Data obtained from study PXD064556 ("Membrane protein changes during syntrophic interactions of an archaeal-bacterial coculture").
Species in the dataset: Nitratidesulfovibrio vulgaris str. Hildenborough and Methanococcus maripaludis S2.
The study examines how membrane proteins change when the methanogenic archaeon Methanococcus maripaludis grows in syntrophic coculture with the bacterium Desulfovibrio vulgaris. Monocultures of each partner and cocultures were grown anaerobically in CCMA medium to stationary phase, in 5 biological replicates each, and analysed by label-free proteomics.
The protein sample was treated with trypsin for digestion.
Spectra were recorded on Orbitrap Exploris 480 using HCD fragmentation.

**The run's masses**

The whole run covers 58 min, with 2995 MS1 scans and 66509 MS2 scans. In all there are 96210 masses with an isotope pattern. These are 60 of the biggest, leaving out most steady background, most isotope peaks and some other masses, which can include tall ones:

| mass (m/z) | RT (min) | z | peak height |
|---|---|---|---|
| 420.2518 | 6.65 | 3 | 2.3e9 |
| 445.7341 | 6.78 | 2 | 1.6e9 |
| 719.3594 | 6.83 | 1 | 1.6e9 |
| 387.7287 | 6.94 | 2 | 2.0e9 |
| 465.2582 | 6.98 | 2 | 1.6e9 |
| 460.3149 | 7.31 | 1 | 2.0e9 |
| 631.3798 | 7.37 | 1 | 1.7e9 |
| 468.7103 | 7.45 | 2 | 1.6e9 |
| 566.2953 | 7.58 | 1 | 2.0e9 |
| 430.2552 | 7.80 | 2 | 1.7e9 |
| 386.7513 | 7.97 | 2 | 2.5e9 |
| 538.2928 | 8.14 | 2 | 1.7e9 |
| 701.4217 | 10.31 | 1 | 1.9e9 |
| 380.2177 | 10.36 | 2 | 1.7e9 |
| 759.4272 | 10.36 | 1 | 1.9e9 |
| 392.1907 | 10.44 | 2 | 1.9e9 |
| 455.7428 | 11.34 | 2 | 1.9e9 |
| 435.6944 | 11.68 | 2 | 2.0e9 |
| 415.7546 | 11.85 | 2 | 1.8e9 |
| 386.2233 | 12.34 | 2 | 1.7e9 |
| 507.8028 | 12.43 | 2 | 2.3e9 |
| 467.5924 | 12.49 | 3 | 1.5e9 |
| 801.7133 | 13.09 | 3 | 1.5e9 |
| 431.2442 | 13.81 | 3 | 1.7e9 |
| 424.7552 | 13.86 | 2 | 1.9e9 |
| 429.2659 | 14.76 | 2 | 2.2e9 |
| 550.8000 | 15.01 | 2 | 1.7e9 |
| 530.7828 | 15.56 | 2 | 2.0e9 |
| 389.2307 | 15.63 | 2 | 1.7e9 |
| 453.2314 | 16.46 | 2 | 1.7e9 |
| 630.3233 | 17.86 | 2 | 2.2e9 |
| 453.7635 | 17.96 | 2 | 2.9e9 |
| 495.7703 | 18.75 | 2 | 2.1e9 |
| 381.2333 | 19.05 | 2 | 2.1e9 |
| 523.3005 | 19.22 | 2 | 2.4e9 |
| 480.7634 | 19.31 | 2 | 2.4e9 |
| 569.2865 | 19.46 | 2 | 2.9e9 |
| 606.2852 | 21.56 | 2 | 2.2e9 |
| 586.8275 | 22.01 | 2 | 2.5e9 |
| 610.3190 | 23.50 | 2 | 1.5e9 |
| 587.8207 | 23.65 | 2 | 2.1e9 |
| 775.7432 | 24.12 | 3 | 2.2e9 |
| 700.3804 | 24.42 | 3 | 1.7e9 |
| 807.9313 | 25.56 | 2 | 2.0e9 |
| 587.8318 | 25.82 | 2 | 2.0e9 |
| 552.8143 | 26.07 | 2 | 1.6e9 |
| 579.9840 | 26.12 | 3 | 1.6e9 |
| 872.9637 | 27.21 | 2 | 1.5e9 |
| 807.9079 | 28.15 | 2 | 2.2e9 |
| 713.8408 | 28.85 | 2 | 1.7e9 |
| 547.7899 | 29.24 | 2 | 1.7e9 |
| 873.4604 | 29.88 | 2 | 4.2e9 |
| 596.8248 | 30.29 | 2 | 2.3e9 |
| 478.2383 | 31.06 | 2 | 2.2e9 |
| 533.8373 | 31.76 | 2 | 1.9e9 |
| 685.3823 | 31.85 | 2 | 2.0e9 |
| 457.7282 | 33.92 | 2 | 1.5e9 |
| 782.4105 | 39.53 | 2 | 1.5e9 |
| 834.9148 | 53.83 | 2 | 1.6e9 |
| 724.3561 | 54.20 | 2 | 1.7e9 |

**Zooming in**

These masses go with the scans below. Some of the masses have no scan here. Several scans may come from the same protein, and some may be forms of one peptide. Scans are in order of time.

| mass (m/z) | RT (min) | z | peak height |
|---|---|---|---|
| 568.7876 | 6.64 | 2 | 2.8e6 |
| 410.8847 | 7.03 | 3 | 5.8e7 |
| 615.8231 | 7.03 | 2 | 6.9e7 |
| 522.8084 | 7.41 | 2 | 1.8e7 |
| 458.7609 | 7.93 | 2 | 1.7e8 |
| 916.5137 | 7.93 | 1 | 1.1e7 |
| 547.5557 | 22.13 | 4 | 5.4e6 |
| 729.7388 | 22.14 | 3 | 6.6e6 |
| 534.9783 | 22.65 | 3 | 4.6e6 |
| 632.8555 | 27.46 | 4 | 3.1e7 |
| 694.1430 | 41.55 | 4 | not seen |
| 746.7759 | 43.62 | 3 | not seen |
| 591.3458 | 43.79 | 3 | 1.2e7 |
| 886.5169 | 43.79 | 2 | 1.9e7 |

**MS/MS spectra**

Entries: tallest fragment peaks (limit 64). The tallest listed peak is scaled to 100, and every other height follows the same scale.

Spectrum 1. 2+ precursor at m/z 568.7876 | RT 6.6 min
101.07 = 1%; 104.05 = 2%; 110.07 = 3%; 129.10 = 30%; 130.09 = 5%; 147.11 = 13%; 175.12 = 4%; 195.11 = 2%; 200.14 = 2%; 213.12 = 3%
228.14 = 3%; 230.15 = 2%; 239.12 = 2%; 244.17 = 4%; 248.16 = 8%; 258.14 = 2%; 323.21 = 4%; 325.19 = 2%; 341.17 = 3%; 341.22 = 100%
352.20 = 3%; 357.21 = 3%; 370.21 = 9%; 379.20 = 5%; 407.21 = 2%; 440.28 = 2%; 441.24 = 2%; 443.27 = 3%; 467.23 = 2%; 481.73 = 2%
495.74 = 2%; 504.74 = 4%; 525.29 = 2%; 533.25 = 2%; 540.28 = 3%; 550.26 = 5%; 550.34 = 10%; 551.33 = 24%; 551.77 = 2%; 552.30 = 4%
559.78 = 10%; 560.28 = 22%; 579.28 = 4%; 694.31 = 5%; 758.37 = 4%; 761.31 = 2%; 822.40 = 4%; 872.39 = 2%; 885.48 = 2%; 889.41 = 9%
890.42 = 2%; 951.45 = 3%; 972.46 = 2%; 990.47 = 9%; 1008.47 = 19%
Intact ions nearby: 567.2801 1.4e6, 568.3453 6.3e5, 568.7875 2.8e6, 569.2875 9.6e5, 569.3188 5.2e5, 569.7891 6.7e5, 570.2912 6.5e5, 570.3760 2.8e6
Annotation: y1 (147.11); y2 (248.16); y3 (379.20); y5 (579.28); y6 (694.31); y7 (822.40); y8 (951.45); y9 (1008.47); y9(2+) (504.74); b4 (443.27); b7 (758.37); b8 (889.41); b9 (990.47); b9(2+) (495.74); y1-18 (129.10); y1-17 (130.09); y2-18 (230.15); y8-18(2+) (467.23); b5-18 (540.28); b8-17 (872.39); b9-18 (972.46); p-18(2+) (559.78); p-17(2+) (560.28); immonium M (104.05)
ID: KGEKDAEMTK
Assignment confidence: very high
Protein: A-type ATP synthase subunit E (atpE, Q6LYF0, Methanococcus maripaludis)

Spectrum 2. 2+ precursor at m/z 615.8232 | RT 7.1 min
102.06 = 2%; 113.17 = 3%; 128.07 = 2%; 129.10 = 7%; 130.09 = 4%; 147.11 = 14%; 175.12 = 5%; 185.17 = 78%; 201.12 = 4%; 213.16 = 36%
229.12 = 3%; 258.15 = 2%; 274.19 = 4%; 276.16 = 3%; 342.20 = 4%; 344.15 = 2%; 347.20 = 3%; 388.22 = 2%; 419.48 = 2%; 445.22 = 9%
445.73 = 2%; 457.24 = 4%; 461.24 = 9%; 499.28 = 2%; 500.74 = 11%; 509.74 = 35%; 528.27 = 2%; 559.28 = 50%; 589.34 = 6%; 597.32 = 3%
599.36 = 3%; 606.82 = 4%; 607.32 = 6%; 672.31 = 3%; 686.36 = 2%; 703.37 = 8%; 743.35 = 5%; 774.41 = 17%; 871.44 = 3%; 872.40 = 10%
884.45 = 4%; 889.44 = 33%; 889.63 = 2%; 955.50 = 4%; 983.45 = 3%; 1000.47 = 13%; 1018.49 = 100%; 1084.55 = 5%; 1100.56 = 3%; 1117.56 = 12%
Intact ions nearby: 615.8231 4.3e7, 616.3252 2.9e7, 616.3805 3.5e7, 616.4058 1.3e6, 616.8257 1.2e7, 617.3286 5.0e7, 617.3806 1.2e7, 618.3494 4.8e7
Annotation: y1 (147.11); y2 (276.16); y3 (347.20); y4 (461.24); y5 (589.34); y6 (703.37); y7 (774.41); y8 (889.44); y8(2+) (445.22); y9 (1018.49); y9(2+) (509.74); y10 (1117.56); y10(2+) (559.28); b2 (213.16); b3 (342.20); b4 (457.24); b5 (528.27); b8 (884.45); y1-18 (129.10); y1-17 (130.09); y2-18 (258.15); y6-17 (686.36); y8-18 (871.44); y9-18 (1000.47); y9-18(2+) (500.74); a2 (185.17); p-18(2+) (606.82); p-17(2+) (607.32); int. VED (344.15); immonium E (102.06)
ID: IVEDANKNAEK
Assignment confidence: very high
Protein: A-type ATP synthase subunit E (atpE, Q6LYF0, Methanococcus maripaludis)

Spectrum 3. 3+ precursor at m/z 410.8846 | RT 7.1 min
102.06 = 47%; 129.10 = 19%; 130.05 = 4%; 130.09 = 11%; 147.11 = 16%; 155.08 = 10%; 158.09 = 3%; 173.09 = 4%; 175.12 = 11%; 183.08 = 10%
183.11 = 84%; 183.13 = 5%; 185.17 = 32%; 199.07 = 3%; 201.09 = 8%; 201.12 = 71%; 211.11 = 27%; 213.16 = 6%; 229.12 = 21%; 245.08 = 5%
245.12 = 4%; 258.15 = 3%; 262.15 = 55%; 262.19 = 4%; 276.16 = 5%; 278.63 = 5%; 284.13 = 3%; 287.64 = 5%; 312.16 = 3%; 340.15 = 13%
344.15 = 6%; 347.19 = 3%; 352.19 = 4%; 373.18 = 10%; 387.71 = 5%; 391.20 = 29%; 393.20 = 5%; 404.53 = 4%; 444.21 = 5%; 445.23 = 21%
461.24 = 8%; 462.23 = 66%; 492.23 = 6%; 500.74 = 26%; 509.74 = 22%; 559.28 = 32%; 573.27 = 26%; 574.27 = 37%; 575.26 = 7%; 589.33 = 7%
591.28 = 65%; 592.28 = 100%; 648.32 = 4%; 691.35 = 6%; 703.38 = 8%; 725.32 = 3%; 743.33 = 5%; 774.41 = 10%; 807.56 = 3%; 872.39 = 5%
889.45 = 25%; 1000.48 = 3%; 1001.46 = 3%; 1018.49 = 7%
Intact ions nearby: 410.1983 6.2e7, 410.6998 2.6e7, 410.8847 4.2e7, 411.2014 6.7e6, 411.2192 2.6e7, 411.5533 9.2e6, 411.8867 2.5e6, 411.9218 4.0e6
Same neutral mass as scan 2, in a different charge state and at about the same time. Shared peaks include scan 2's y5, y6, y7, y8, y8(2+), y9, y9(2+) and y10(2+).
Annotation: y1 (147.11); y2 (276.16); y3 (347.19); y4 (461.24); y5 (589.33); y6 (703.38); y6(2+) (352.19); y7 (774.41); y7(2+) (387.71); y8 (889.45); y8(2+) (445.23); y9 (1018.49); y9(2+) (509.74); y10(2+) (559.28); b2 (213.16); y1-18 (129.10); y1-17 (130.09); y2-18 (258.15); y4-17 (444.21); y9-18 (1000.48); y9-17 (1001.46); y9-18(2+) (500.74); a2 (185.17); immonium E (102.06)
ID: IVEDANKNAEK
Assignment confidence: very high
Protein: A-type ATP synthase subunit E (atpE, Q6LYF0, Methanococcus maripaludis)

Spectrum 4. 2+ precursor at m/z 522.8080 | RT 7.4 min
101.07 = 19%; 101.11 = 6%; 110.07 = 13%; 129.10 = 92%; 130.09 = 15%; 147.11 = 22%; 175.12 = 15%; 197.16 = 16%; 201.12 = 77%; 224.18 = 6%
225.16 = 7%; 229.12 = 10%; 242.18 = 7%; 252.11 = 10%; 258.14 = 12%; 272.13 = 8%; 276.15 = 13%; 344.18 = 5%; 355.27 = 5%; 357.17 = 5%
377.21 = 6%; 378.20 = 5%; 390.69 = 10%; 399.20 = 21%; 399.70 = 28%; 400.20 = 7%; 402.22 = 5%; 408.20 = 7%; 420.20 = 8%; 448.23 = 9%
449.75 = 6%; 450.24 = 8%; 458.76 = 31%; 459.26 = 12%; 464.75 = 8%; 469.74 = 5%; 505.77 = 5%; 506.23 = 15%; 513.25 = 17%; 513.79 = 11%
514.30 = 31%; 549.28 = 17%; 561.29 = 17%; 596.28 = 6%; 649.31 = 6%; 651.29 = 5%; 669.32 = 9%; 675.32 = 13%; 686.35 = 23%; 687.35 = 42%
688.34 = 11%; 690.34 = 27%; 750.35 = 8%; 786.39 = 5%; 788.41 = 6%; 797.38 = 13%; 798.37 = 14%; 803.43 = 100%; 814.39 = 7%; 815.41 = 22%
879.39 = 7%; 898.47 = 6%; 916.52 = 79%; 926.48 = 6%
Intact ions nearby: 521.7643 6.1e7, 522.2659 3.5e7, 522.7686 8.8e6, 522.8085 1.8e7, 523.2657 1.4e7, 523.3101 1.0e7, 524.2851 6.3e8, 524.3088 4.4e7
Annotation: y1 (147.11); y2 (276.15); y4 (561.29); y5 (690.34); y6 (803.43); y6(2+) (402.22); y7 (916.52); y7(2+) (458.76); b2 (242.18); b3 (355.27); b7(2+) (449.75); y1-18 (129.10); y1-17 (130.09); y2-18 (258.14); y6-17 (786.39); y7-17(2+) (450.24); b2-18 (224.18); b2-17 (225.16); a1 (101.11); p-17(2+) (514.30)
ID: KLLEEREK
Assignment confidence: very high
Protein: A-type ATP synthase subunit E (atpE, Q6LYF0, Methanococcus maripaludis)

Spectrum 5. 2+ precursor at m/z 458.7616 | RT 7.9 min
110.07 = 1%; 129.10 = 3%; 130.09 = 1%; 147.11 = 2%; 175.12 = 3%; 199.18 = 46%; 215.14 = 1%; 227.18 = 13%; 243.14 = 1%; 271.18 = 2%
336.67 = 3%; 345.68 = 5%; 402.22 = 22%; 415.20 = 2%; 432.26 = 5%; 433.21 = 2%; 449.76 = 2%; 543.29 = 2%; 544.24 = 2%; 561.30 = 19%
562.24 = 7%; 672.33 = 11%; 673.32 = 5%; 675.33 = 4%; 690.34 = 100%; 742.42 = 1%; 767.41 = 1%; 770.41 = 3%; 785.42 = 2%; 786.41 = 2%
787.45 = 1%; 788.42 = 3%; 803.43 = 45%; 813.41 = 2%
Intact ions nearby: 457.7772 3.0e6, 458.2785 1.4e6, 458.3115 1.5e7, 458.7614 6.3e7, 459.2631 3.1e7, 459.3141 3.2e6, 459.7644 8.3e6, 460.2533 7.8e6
Compared with scan 4, the neutral mass is about 128.09 Da lighter. Recurring here: scan 4's y1, y4, y5, y6 and y6(2+). Moved by the same mass: scan 4's b3 to 227.18 (b2 here).
Annotation: y1 (147.11); y3 (432.26); y4 (561.30); y5 (690.34); y5(2+) (345.68); y6 (803.43); y6(2+) (402.22); b2 (227.18); b6 (770.41); y1-18 (129.10); y1-17 (130.09); y4-18 (543.29); y5-18 (672.33); y5-17 (673.32); y5-18(2+) (336.67); y6-18 (785.42); y6-17 (786.41); a2 (199.18); a6 (742.42); p-18(2+) (449.76); int. LE-28 (215.14); int. LE (243.14); int. EER (415.20)
ID: LLEEREK
Assignment confidence: very high
Protein: A-type ATP synthase subunit E (atpE, Q6LYF0, Methanococcus maripaludis)

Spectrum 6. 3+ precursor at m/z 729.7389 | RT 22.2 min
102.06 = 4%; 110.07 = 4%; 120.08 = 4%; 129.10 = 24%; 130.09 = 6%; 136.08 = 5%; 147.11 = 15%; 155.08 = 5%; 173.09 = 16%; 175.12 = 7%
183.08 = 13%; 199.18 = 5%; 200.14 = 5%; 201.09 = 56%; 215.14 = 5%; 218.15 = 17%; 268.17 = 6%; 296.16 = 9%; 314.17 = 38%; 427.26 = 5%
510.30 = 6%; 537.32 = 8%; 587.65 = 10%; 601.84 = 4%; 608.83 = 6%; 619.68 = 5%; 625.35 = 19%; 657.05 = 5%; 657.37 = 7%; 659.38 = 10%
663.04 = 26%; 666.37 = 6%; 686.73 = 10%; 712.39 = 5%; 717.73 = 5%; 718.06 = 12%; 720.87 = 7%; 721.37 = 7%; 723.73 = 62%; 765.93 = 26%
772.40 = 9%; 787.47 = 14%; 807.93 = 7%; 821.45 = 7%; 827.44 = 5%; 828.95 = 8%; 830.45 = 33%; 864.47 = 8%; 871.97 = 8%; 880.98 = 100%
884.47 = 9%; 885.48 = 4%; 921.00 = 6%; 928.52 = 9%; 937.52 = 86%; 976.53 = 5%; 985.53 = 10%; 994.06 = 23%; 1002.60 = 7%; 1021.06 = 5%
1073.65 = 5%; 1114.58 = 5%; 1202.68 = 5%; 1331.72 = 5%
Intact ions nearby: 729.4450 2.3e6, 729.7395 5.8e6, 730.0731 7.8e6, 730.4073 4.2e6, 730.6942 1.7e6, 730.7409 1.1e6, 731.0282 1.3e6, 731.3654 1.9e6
Annotation: y1 (147.11); y2 (218.15); y6 (659.38); y7 (787.47); y9 (1002.60); y10 (1073.65); y10(2+) (537.32); y11 (1202.68); y11(2+) (601.84); y12 (1331.72); y12(2+) (666.37); y14(2+) (765.93); y15(2+) (830.45); y16(2+) (880.98); y17(2+) (937.52); y18(2+) (994.06); y18(3+) (663.04); y19(3+) (686.73); b2 (201.09); b3 (314.17); b4 (427.26); b9 (985.53); b10 (1114.58); b19(2+) (1021.06); y1-18 (129.10); y1-17 (130.09); y2-18 (200.14); y15-18(2+) (821.45); y16-18(2+) (871.97); y17-18(2+) (928.52); b2-18 (183.08); b3-18 (296.16); b5-18 (510.30); b16-18(2+) (884.47); b18-18(2+) (976.53); a1 (102.06); a2 (173.09); p-18(3+) (723.73); int. LT (215.14)
ID: EAILTEAKEEASKKEQAIAK
Assignment confidence: very high
Protein: A-type ATP synthase subunit E (atpE, Q6LYF0, Methanococcus maripaludis)

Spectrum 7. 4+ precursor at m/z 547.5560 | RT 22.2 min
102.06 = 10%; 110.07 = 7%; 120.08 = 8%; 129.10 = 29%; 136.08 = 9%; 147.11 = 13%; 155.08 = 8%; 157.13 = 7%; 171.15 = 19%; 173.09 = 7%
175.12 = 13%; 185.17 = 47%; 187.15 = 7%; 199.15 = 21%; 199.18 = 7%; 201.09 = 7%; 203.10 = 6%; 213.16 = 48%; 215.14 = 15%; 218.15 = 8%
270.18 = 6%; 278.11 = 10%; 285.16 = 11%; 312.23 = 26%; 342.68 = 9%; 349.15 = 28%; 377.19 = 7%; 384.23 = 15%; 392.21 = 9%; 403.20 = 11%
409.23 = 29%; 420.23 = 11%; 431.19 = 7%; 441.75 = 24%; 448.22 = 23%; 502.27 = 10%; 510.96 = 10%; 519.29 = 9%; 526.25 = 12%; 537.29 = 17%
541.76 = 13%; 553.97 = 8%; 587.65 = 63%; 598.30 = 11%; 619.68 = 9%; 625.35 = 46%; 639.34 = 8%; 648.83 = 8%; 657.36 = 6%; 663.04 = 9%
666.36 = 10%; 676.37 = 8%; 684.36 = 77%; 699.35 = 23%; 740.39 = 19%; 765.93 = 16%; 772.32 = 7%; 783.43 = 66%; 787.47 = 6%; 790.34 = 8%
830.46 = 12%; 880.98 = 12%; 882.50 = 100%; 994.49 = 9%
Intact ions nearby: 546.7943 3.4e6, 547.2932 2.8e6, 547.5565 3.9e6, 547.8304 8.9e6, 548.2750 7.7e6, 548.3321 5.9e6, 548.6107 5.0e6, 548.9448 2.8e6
Same neutral mass as scan 6, in a different charge state and at about the same time. The peaks in common include that scan's y1, y2, y7, y12(2+), y14(2+), y15(2+), y16(2+) and y18(3+).
Annotation: y1 (147.11); y2 (218.15); y7 (787.47); y12(2+) (666.36); y14(2+) (765.93); y14(3+) (510.96); y15(2+) (830.46); y15(3+) (553.97); y16(2+) (880.98); y16(3+) (587.65); y17(3+) (625.35); y18(3+) (663.04); b2 (201.09); b18(3+) (657.36); y1-18 (129.10); b6-18 (639.34); a1 (102.06); a2 (173.09); int. QAIA (384.23)
ID: EAILTEAKEEASKKEQAIAK
Assignment confidence: high
Protein: A-type ATP synthase subunit E (atpE, Q6LYF0, Methanococcus maripaludis)
Looks chimeric with: LVVVFQPHR (2+, m/z 547.83): y1 (175.12); b2 (213.16); b3 (312.23); y3 (409.23); y4 (537.29); y5 (684.36); y6 (783.43); y7 (882.50)

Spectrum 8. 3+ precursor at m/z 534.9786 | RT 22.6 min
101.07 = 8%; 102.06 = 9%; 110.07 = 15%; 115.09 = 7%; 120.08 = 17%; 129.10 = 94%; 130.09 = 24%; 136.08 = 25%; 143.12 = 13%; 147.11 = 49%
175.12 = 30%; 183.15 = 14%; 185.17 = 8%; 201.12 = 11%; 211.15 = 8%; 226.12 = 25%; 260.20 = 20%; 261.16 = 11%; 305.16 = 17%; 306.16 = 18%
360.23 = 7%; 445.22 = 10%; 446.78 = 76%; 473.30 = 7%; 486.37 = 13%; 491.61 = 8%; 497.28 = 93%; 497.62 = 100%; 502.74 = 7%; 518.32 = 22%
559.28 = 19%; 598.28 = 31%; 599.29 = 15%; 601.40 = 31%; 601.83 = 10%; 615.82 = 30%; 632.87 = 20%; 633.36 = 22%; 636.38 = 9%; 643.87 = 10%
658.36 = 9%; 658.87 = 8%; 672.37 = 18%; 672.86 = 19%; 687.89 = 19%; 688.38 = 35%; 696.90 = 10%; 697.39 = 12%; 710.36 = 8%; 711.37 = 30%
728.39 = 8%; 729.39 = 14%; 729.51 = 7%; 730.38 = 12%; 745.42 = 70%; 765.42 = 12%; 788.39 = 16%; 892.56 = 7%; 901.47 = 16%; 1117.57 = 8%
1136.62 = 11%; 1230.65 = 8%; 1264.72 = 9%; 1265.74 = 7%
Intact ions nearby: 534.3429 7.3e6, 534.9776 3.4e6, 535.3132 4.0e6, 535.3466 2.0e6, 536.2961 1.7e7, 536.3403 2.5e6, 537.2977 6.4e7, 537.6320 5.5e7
Annotation: y1 (147.11); y2 (260.20); y4 (486.37); y5 (601.40); y7 (892.56); y7(2+) (446.78); y9 (1136.62); y10 (1264.72); y10(2+) (632.87); y11(2+) (696.90); y12(2+) (745.42); y12(3+) (497.28); b2 (211.15); b6 (711.37); b9 (1117.57); b9(2+) (559.28); b10 (1230.65); b10(2+) (615.82); b11(2+) (672.37); y1-18 (129.10); y1-17 (130.09); y11-18(2+) (687.89); y11-17(2+) (688.38); a2 (183.15); int. PQ (226.12); int. PQKED (598.28); immonium Q (101.07); immonium E (102.06); immonium Y (136.08); y12(3+) M+1 (497.62); y10(2+) M+1 (633.36); b11(2+) M+1 (672.86); y11(2+) M+1 (697.39)
ID: LPQKEDYKDILLK
Assignment confidence: very high
Protein: A-type ATP synthase subunit E (atpE, Q6LYF0, Methanococcus maripaludis)

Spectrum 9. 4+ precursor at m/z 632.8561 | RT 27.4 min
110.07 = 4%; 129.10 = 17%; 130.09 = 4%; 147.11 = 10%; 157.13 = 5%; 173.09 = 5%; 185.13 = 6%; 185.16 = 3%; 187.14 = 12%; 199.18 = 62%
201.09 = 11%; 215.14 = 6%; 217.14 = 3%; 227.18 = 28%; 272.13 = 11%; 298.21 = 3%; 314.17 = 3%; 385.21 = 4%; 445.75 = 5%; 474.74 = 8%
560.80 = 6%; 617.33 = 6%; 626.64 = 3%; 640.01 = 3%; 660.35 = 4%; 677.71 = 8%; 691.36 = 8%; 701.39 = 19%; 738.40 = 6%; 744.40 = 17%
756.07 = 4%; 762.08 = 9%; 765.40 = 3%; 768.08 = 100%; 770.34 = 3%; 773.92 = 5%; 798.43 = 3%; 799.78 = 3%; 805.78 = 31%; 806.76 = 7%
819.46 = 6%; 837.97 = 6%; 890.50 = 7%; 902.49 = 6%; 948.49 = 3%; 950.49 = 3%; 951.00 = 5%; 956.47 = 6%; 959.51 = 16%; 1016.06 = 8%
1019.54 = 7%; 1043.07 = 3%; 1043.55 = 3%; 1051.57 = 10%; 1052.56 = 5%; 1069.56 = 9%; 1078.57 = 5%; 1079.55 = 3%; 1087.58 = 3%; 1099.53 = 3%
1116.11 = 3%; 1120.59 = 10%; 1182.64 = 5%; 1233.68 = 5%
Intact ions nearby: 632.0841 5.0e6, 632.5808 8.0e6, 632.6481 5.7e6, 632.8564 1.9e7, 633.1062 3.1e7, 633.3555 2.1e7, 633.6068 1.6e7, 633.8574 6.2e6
Annotation: y1 (147.11); y6 (691.36); y7 (819.46); y8 (890.50); y8(2+) (445.75); y9 (1019.54); y10 (1120.59); y10(2+) (560.80); y11 (1233.68); y11(2+) (617.33); y14(2+) (773.92); y15(2+) (837.97); y16(2+) (902.49); y17(2+) (959.51); y17(3+) (640.01); y18(2+) (1016.06); y18(3+) (677.71); y19(2+) (1051.57); y19(3+) (701.39); y20(3+) (744.40); y21(3+) (768.08); y22(3+) (805.78); b2 (227.18); b3 (298.21); b11 (1182.64); y1-18 (129.10); y1-17 (130.09); y17-17(2+) (951.00); y19-17(2+) (1043.07); a2 (199.18); int. LA-28 (157.13); int. AE-28 (173.09); int. LA (185.13); int. LT-28 (187.14); int. AE (201.09); int. LT (215.14); int. AEA (272.13); int. LAE (314.17); int. LAEA (385.21)
ID: ILAEALNEKEAILTEAKEEASKK
Assignment confidence: very high
Protein: A-type ATP synthase subunit E (atpE, Q6LYF0, Methanococcus maripaludis)

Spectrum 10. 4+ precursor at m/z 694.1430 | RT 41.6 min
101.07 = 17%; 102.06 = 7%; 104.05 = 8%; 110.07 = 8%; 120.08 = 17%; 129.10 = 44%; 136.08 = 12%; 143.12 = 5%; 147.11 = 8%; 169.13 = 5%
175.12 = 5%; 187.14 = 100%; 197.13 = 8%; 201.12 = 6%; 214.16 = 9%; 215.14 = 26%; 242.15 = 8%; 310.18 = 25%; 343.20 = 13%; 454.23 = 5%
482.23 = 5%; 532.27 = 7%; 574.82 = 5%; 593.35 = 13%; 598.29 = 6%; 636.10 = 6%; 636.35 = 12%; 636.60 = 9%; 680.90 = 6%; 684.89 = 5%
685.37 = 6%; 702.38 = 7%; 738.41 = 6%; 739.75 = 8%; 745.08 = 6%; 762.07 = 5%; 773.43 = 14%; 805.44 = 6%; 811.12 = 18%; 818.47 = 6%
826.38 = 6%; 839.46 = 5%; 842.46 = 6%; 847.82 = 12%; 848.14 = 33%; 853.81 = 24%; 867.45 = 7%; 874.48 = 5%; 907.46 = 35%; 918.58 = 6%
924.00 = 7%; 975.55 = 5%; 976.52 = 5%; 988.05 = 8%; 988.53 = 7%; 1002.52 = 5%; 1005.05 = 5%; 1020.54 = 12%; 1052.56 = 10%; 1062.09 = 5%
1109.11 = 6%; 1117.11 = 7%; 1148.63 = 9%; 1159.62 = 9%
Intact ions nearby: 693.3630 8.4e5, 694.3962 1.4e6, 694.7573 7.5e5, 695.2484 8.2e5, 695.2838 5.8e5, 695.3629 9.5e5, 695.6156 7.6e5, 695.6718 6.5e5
Annotation: y1 (147.11); y2 (310.18); y7 (907.46); y7(2+) (454.23); y8 (1020.54); y9 (1148.63); y9(2+) (574.82); y11(2+) (680.90); y12(2+) (738.41); y14(2+) (867.45); y15(2+) (924.00); y16(2+) (988.05); y17(2+) (1052.56); y18(2+) (1109.11); y18(3+) (739.75); y19(2+) (1159.62); y19(3+) (773.43); y20(3+) (811.12); y21(3+) (853.81); b2 (215.14); b3 (343.20); y1-18 (129.10); y8-18 (1002.52); b2-18 (197.13); a2 (187.14); int. IQ-28 (214.16); int. IQ (242.15); int. PQKED (598.29); immonium Q (101.07); immonium E (102.06); immonium Y (136.08)
ID: TIQLTLEKLEEDLVKLPQKEDYK
Assignment confidence: very high
Protein: A-type ATP synthase subunit E (atpE, Q6LYF0, Methanococcus maripaludis)

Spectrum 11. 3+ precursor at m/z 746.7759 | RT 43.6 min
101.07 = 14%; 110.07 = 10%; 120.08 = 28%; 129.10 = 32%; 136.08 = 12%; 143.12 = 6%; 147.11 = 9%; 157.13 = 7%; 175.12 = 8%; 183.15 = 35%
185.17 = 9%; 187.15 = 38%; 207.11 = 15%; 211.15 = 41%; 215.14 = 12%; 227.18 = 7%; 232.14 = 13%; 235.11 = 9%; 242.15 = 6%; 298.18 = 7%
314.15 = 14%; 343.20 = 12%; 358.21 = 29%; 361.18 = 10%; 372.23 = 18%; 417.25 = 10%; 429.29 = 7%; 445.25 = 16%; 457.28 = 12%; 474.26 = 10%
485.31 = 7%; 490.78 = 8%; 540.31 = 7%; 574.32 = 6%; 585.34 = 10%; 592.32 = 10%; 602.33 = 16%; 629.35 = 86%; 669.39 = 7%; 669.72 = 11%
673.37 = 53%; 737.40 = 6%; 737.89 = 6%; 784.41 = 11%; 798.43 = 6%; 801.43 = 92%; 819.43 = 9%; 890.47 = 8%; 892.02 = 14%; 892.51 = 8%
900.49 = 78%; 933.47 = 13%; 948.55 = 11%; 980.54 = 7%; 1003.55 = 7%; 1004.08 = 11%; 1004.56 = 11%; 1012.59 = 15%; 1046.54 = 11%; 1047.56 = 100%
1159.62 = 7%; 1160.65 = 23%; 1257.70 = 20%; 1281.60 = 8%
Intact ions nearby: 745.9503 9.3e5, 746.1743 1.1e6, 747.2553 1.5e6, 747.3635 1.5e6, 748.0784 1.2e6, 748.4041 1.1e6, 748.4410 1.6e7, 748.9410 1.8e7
Relative to scan 10, the neutral mass is about 535.24 Da lighter. Shared peaks include that scan's b2, b3 and y1. Shifted by that mass, divided by the ion's charge: scan 10's y7 to 372.23 (y3 here), y8 to 485.31 (y4 here), y19(2+) to 892.02 (y15(2+) here).
Annotation: y1 (147.11); y3 (372.23); y4 (485.31); y15(2+) (892.02); y16(2+) (948.55); y17(2+) (1012.59); b2 (215.14); b3 (343.20); b10(2+) (585.34); y1-18 (129.10); y17-17(2+) (1004.08); b5-17 (540.31); a2 (187.15); immonium Q (101.07)
ID: TIQLTLEKLEEDLVKLPQK
Assignment confidence: high
Protein: A-type ATP synthase subunit E (atpE, Q6LYF0, Methanococcus maripaludis)

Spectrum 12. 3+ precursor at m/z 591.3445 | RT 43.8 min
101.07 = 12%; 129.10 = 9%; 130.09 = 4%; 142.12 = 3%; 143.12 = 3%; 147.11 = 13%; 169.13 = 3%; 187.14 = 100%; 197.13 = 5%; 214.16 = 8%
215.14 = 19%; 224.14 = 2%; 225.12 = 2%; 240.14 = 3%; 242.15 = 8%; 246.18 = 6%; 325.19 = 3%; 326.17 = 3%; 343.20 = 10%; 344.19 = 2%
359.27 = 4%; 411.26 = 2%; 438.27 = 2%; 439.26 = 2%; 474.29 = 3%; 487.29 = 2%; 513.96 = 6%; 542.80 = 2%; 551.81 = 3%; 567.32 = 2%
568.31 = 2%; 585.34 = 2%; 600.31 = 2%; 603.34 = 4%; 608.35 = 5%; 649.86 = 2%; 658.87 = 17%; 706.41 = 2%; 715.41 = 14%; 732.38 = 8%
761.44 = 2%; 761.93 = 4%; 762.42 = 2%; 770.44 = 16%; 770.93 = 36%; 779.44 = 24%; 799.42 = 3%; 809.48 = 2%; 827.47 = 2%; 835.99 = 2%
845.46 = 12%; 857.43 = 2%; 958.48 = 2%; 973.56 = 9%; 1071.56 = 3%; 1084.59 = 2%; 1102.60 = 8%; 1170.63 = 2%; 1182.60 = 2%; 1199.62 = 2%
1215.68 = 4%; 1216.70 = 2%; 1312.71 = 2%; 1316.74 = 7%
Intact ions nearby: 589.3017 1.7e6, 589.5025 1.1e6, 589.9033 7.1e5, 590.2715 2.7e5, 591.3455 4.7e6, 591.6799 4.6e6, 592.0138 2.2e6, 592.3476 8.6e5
Against scan 11, the neutral mass is about 466.29 Da lighter. Shared peaks include scan 11's b2, b3 and y1. Shifted by that mass, divided by the ion's charge: scan 11's y15(2+) to 658.87 (y11(2+) here), y16(2+) to 715.41 (y12(2+) here), y17(2+) to 779.44 (y13(2+) here).
Annotation: y1 (147.11); y2 (246.18); y3 (359.27); y4 (474.29); y5 (603.34); y6 (732.38); y7 (845.46); y8 (973.56); y8(2+) (487.29); y9 (1102.60); y9(2+) (551.81); y10 (1215.68); y10(2+) (608.35); y11 (1316.74); y11(2+) (658.87); y12(2+) (715.41); y13(2+) (779.44); y14(2+) (835.99); b2 (215.14); b3 (343.20); b11(2+) (649.86); y1-18 (129.10); y1-17 (130.09); y9-18 (1084.59); y9-18(2+) (542.80); y12-18(2+) (706.41); y13-18(2+) (770.44); y13-17(2+) (770.93); b2-18 (197.13); b3-18 (325.19); b3-17 (326.17); b4-18 (438.27); b4-17 (439.26); a2 (187.14); int. IQ-28 (214.16); int. IQ (242.15); immonium Q (101.07)
ID: TIQLTLEKLEEDLVK
Assignment confidence: very high
Protein: A-type ATP synthase subunit E (atpE, Q6LYF0, Methanococcus maripaludis)

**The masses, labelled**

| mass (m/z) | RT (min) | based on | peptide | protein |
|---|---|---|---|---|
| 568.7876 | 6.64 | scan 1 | KGEKDAEMTK | atpE |
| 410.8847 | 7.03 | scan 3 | IVEDANKNAEK | atpE |
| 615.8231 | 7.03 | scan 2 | IVEDANKNAEK | atpE |
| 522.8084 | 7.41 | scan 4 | KLLEEREK | atpE |
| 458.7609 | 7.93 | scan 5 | LLEEREK | atpE |
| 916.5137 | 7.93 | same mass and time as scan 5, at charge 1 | LLEEREK | atpE |
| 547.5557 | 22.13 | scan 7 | EAILTEAKEEASKKEQAIAK | atpE |
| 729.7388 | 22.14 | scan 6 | EAILTEAKEEASKKEQAIAK | atpE |
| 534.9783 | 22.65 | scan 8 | LPQKEDYKDILLK | atpE |
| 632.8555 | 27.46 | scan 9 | ILAEALNEKEAILTEAKEEASKK | atpE |
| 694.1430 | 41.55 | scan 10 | TIQLTLEKLEEDLVKLPQKEDYK | atpE |
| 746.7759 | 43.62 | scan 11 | TIQLTLEKLEEDLVKLPQK | atpE |
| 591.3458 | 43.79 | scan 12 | TIQLTLEKLEEDLVK | atpE |
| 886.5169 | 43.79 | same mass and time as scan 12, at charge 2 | TIQLTLEKLEEDLVK | atpE |

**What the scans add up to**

- Scans 1, 2, 3, 4, 5, 6, 7, 8, 9, 10, 11 and 12: 10 peptides of A-type ATP synthase subunit E (atpE, Q6LYF0, Methanococcus maripaludis). These scans cover residues 10-59 and 73-108 of its 203 residues.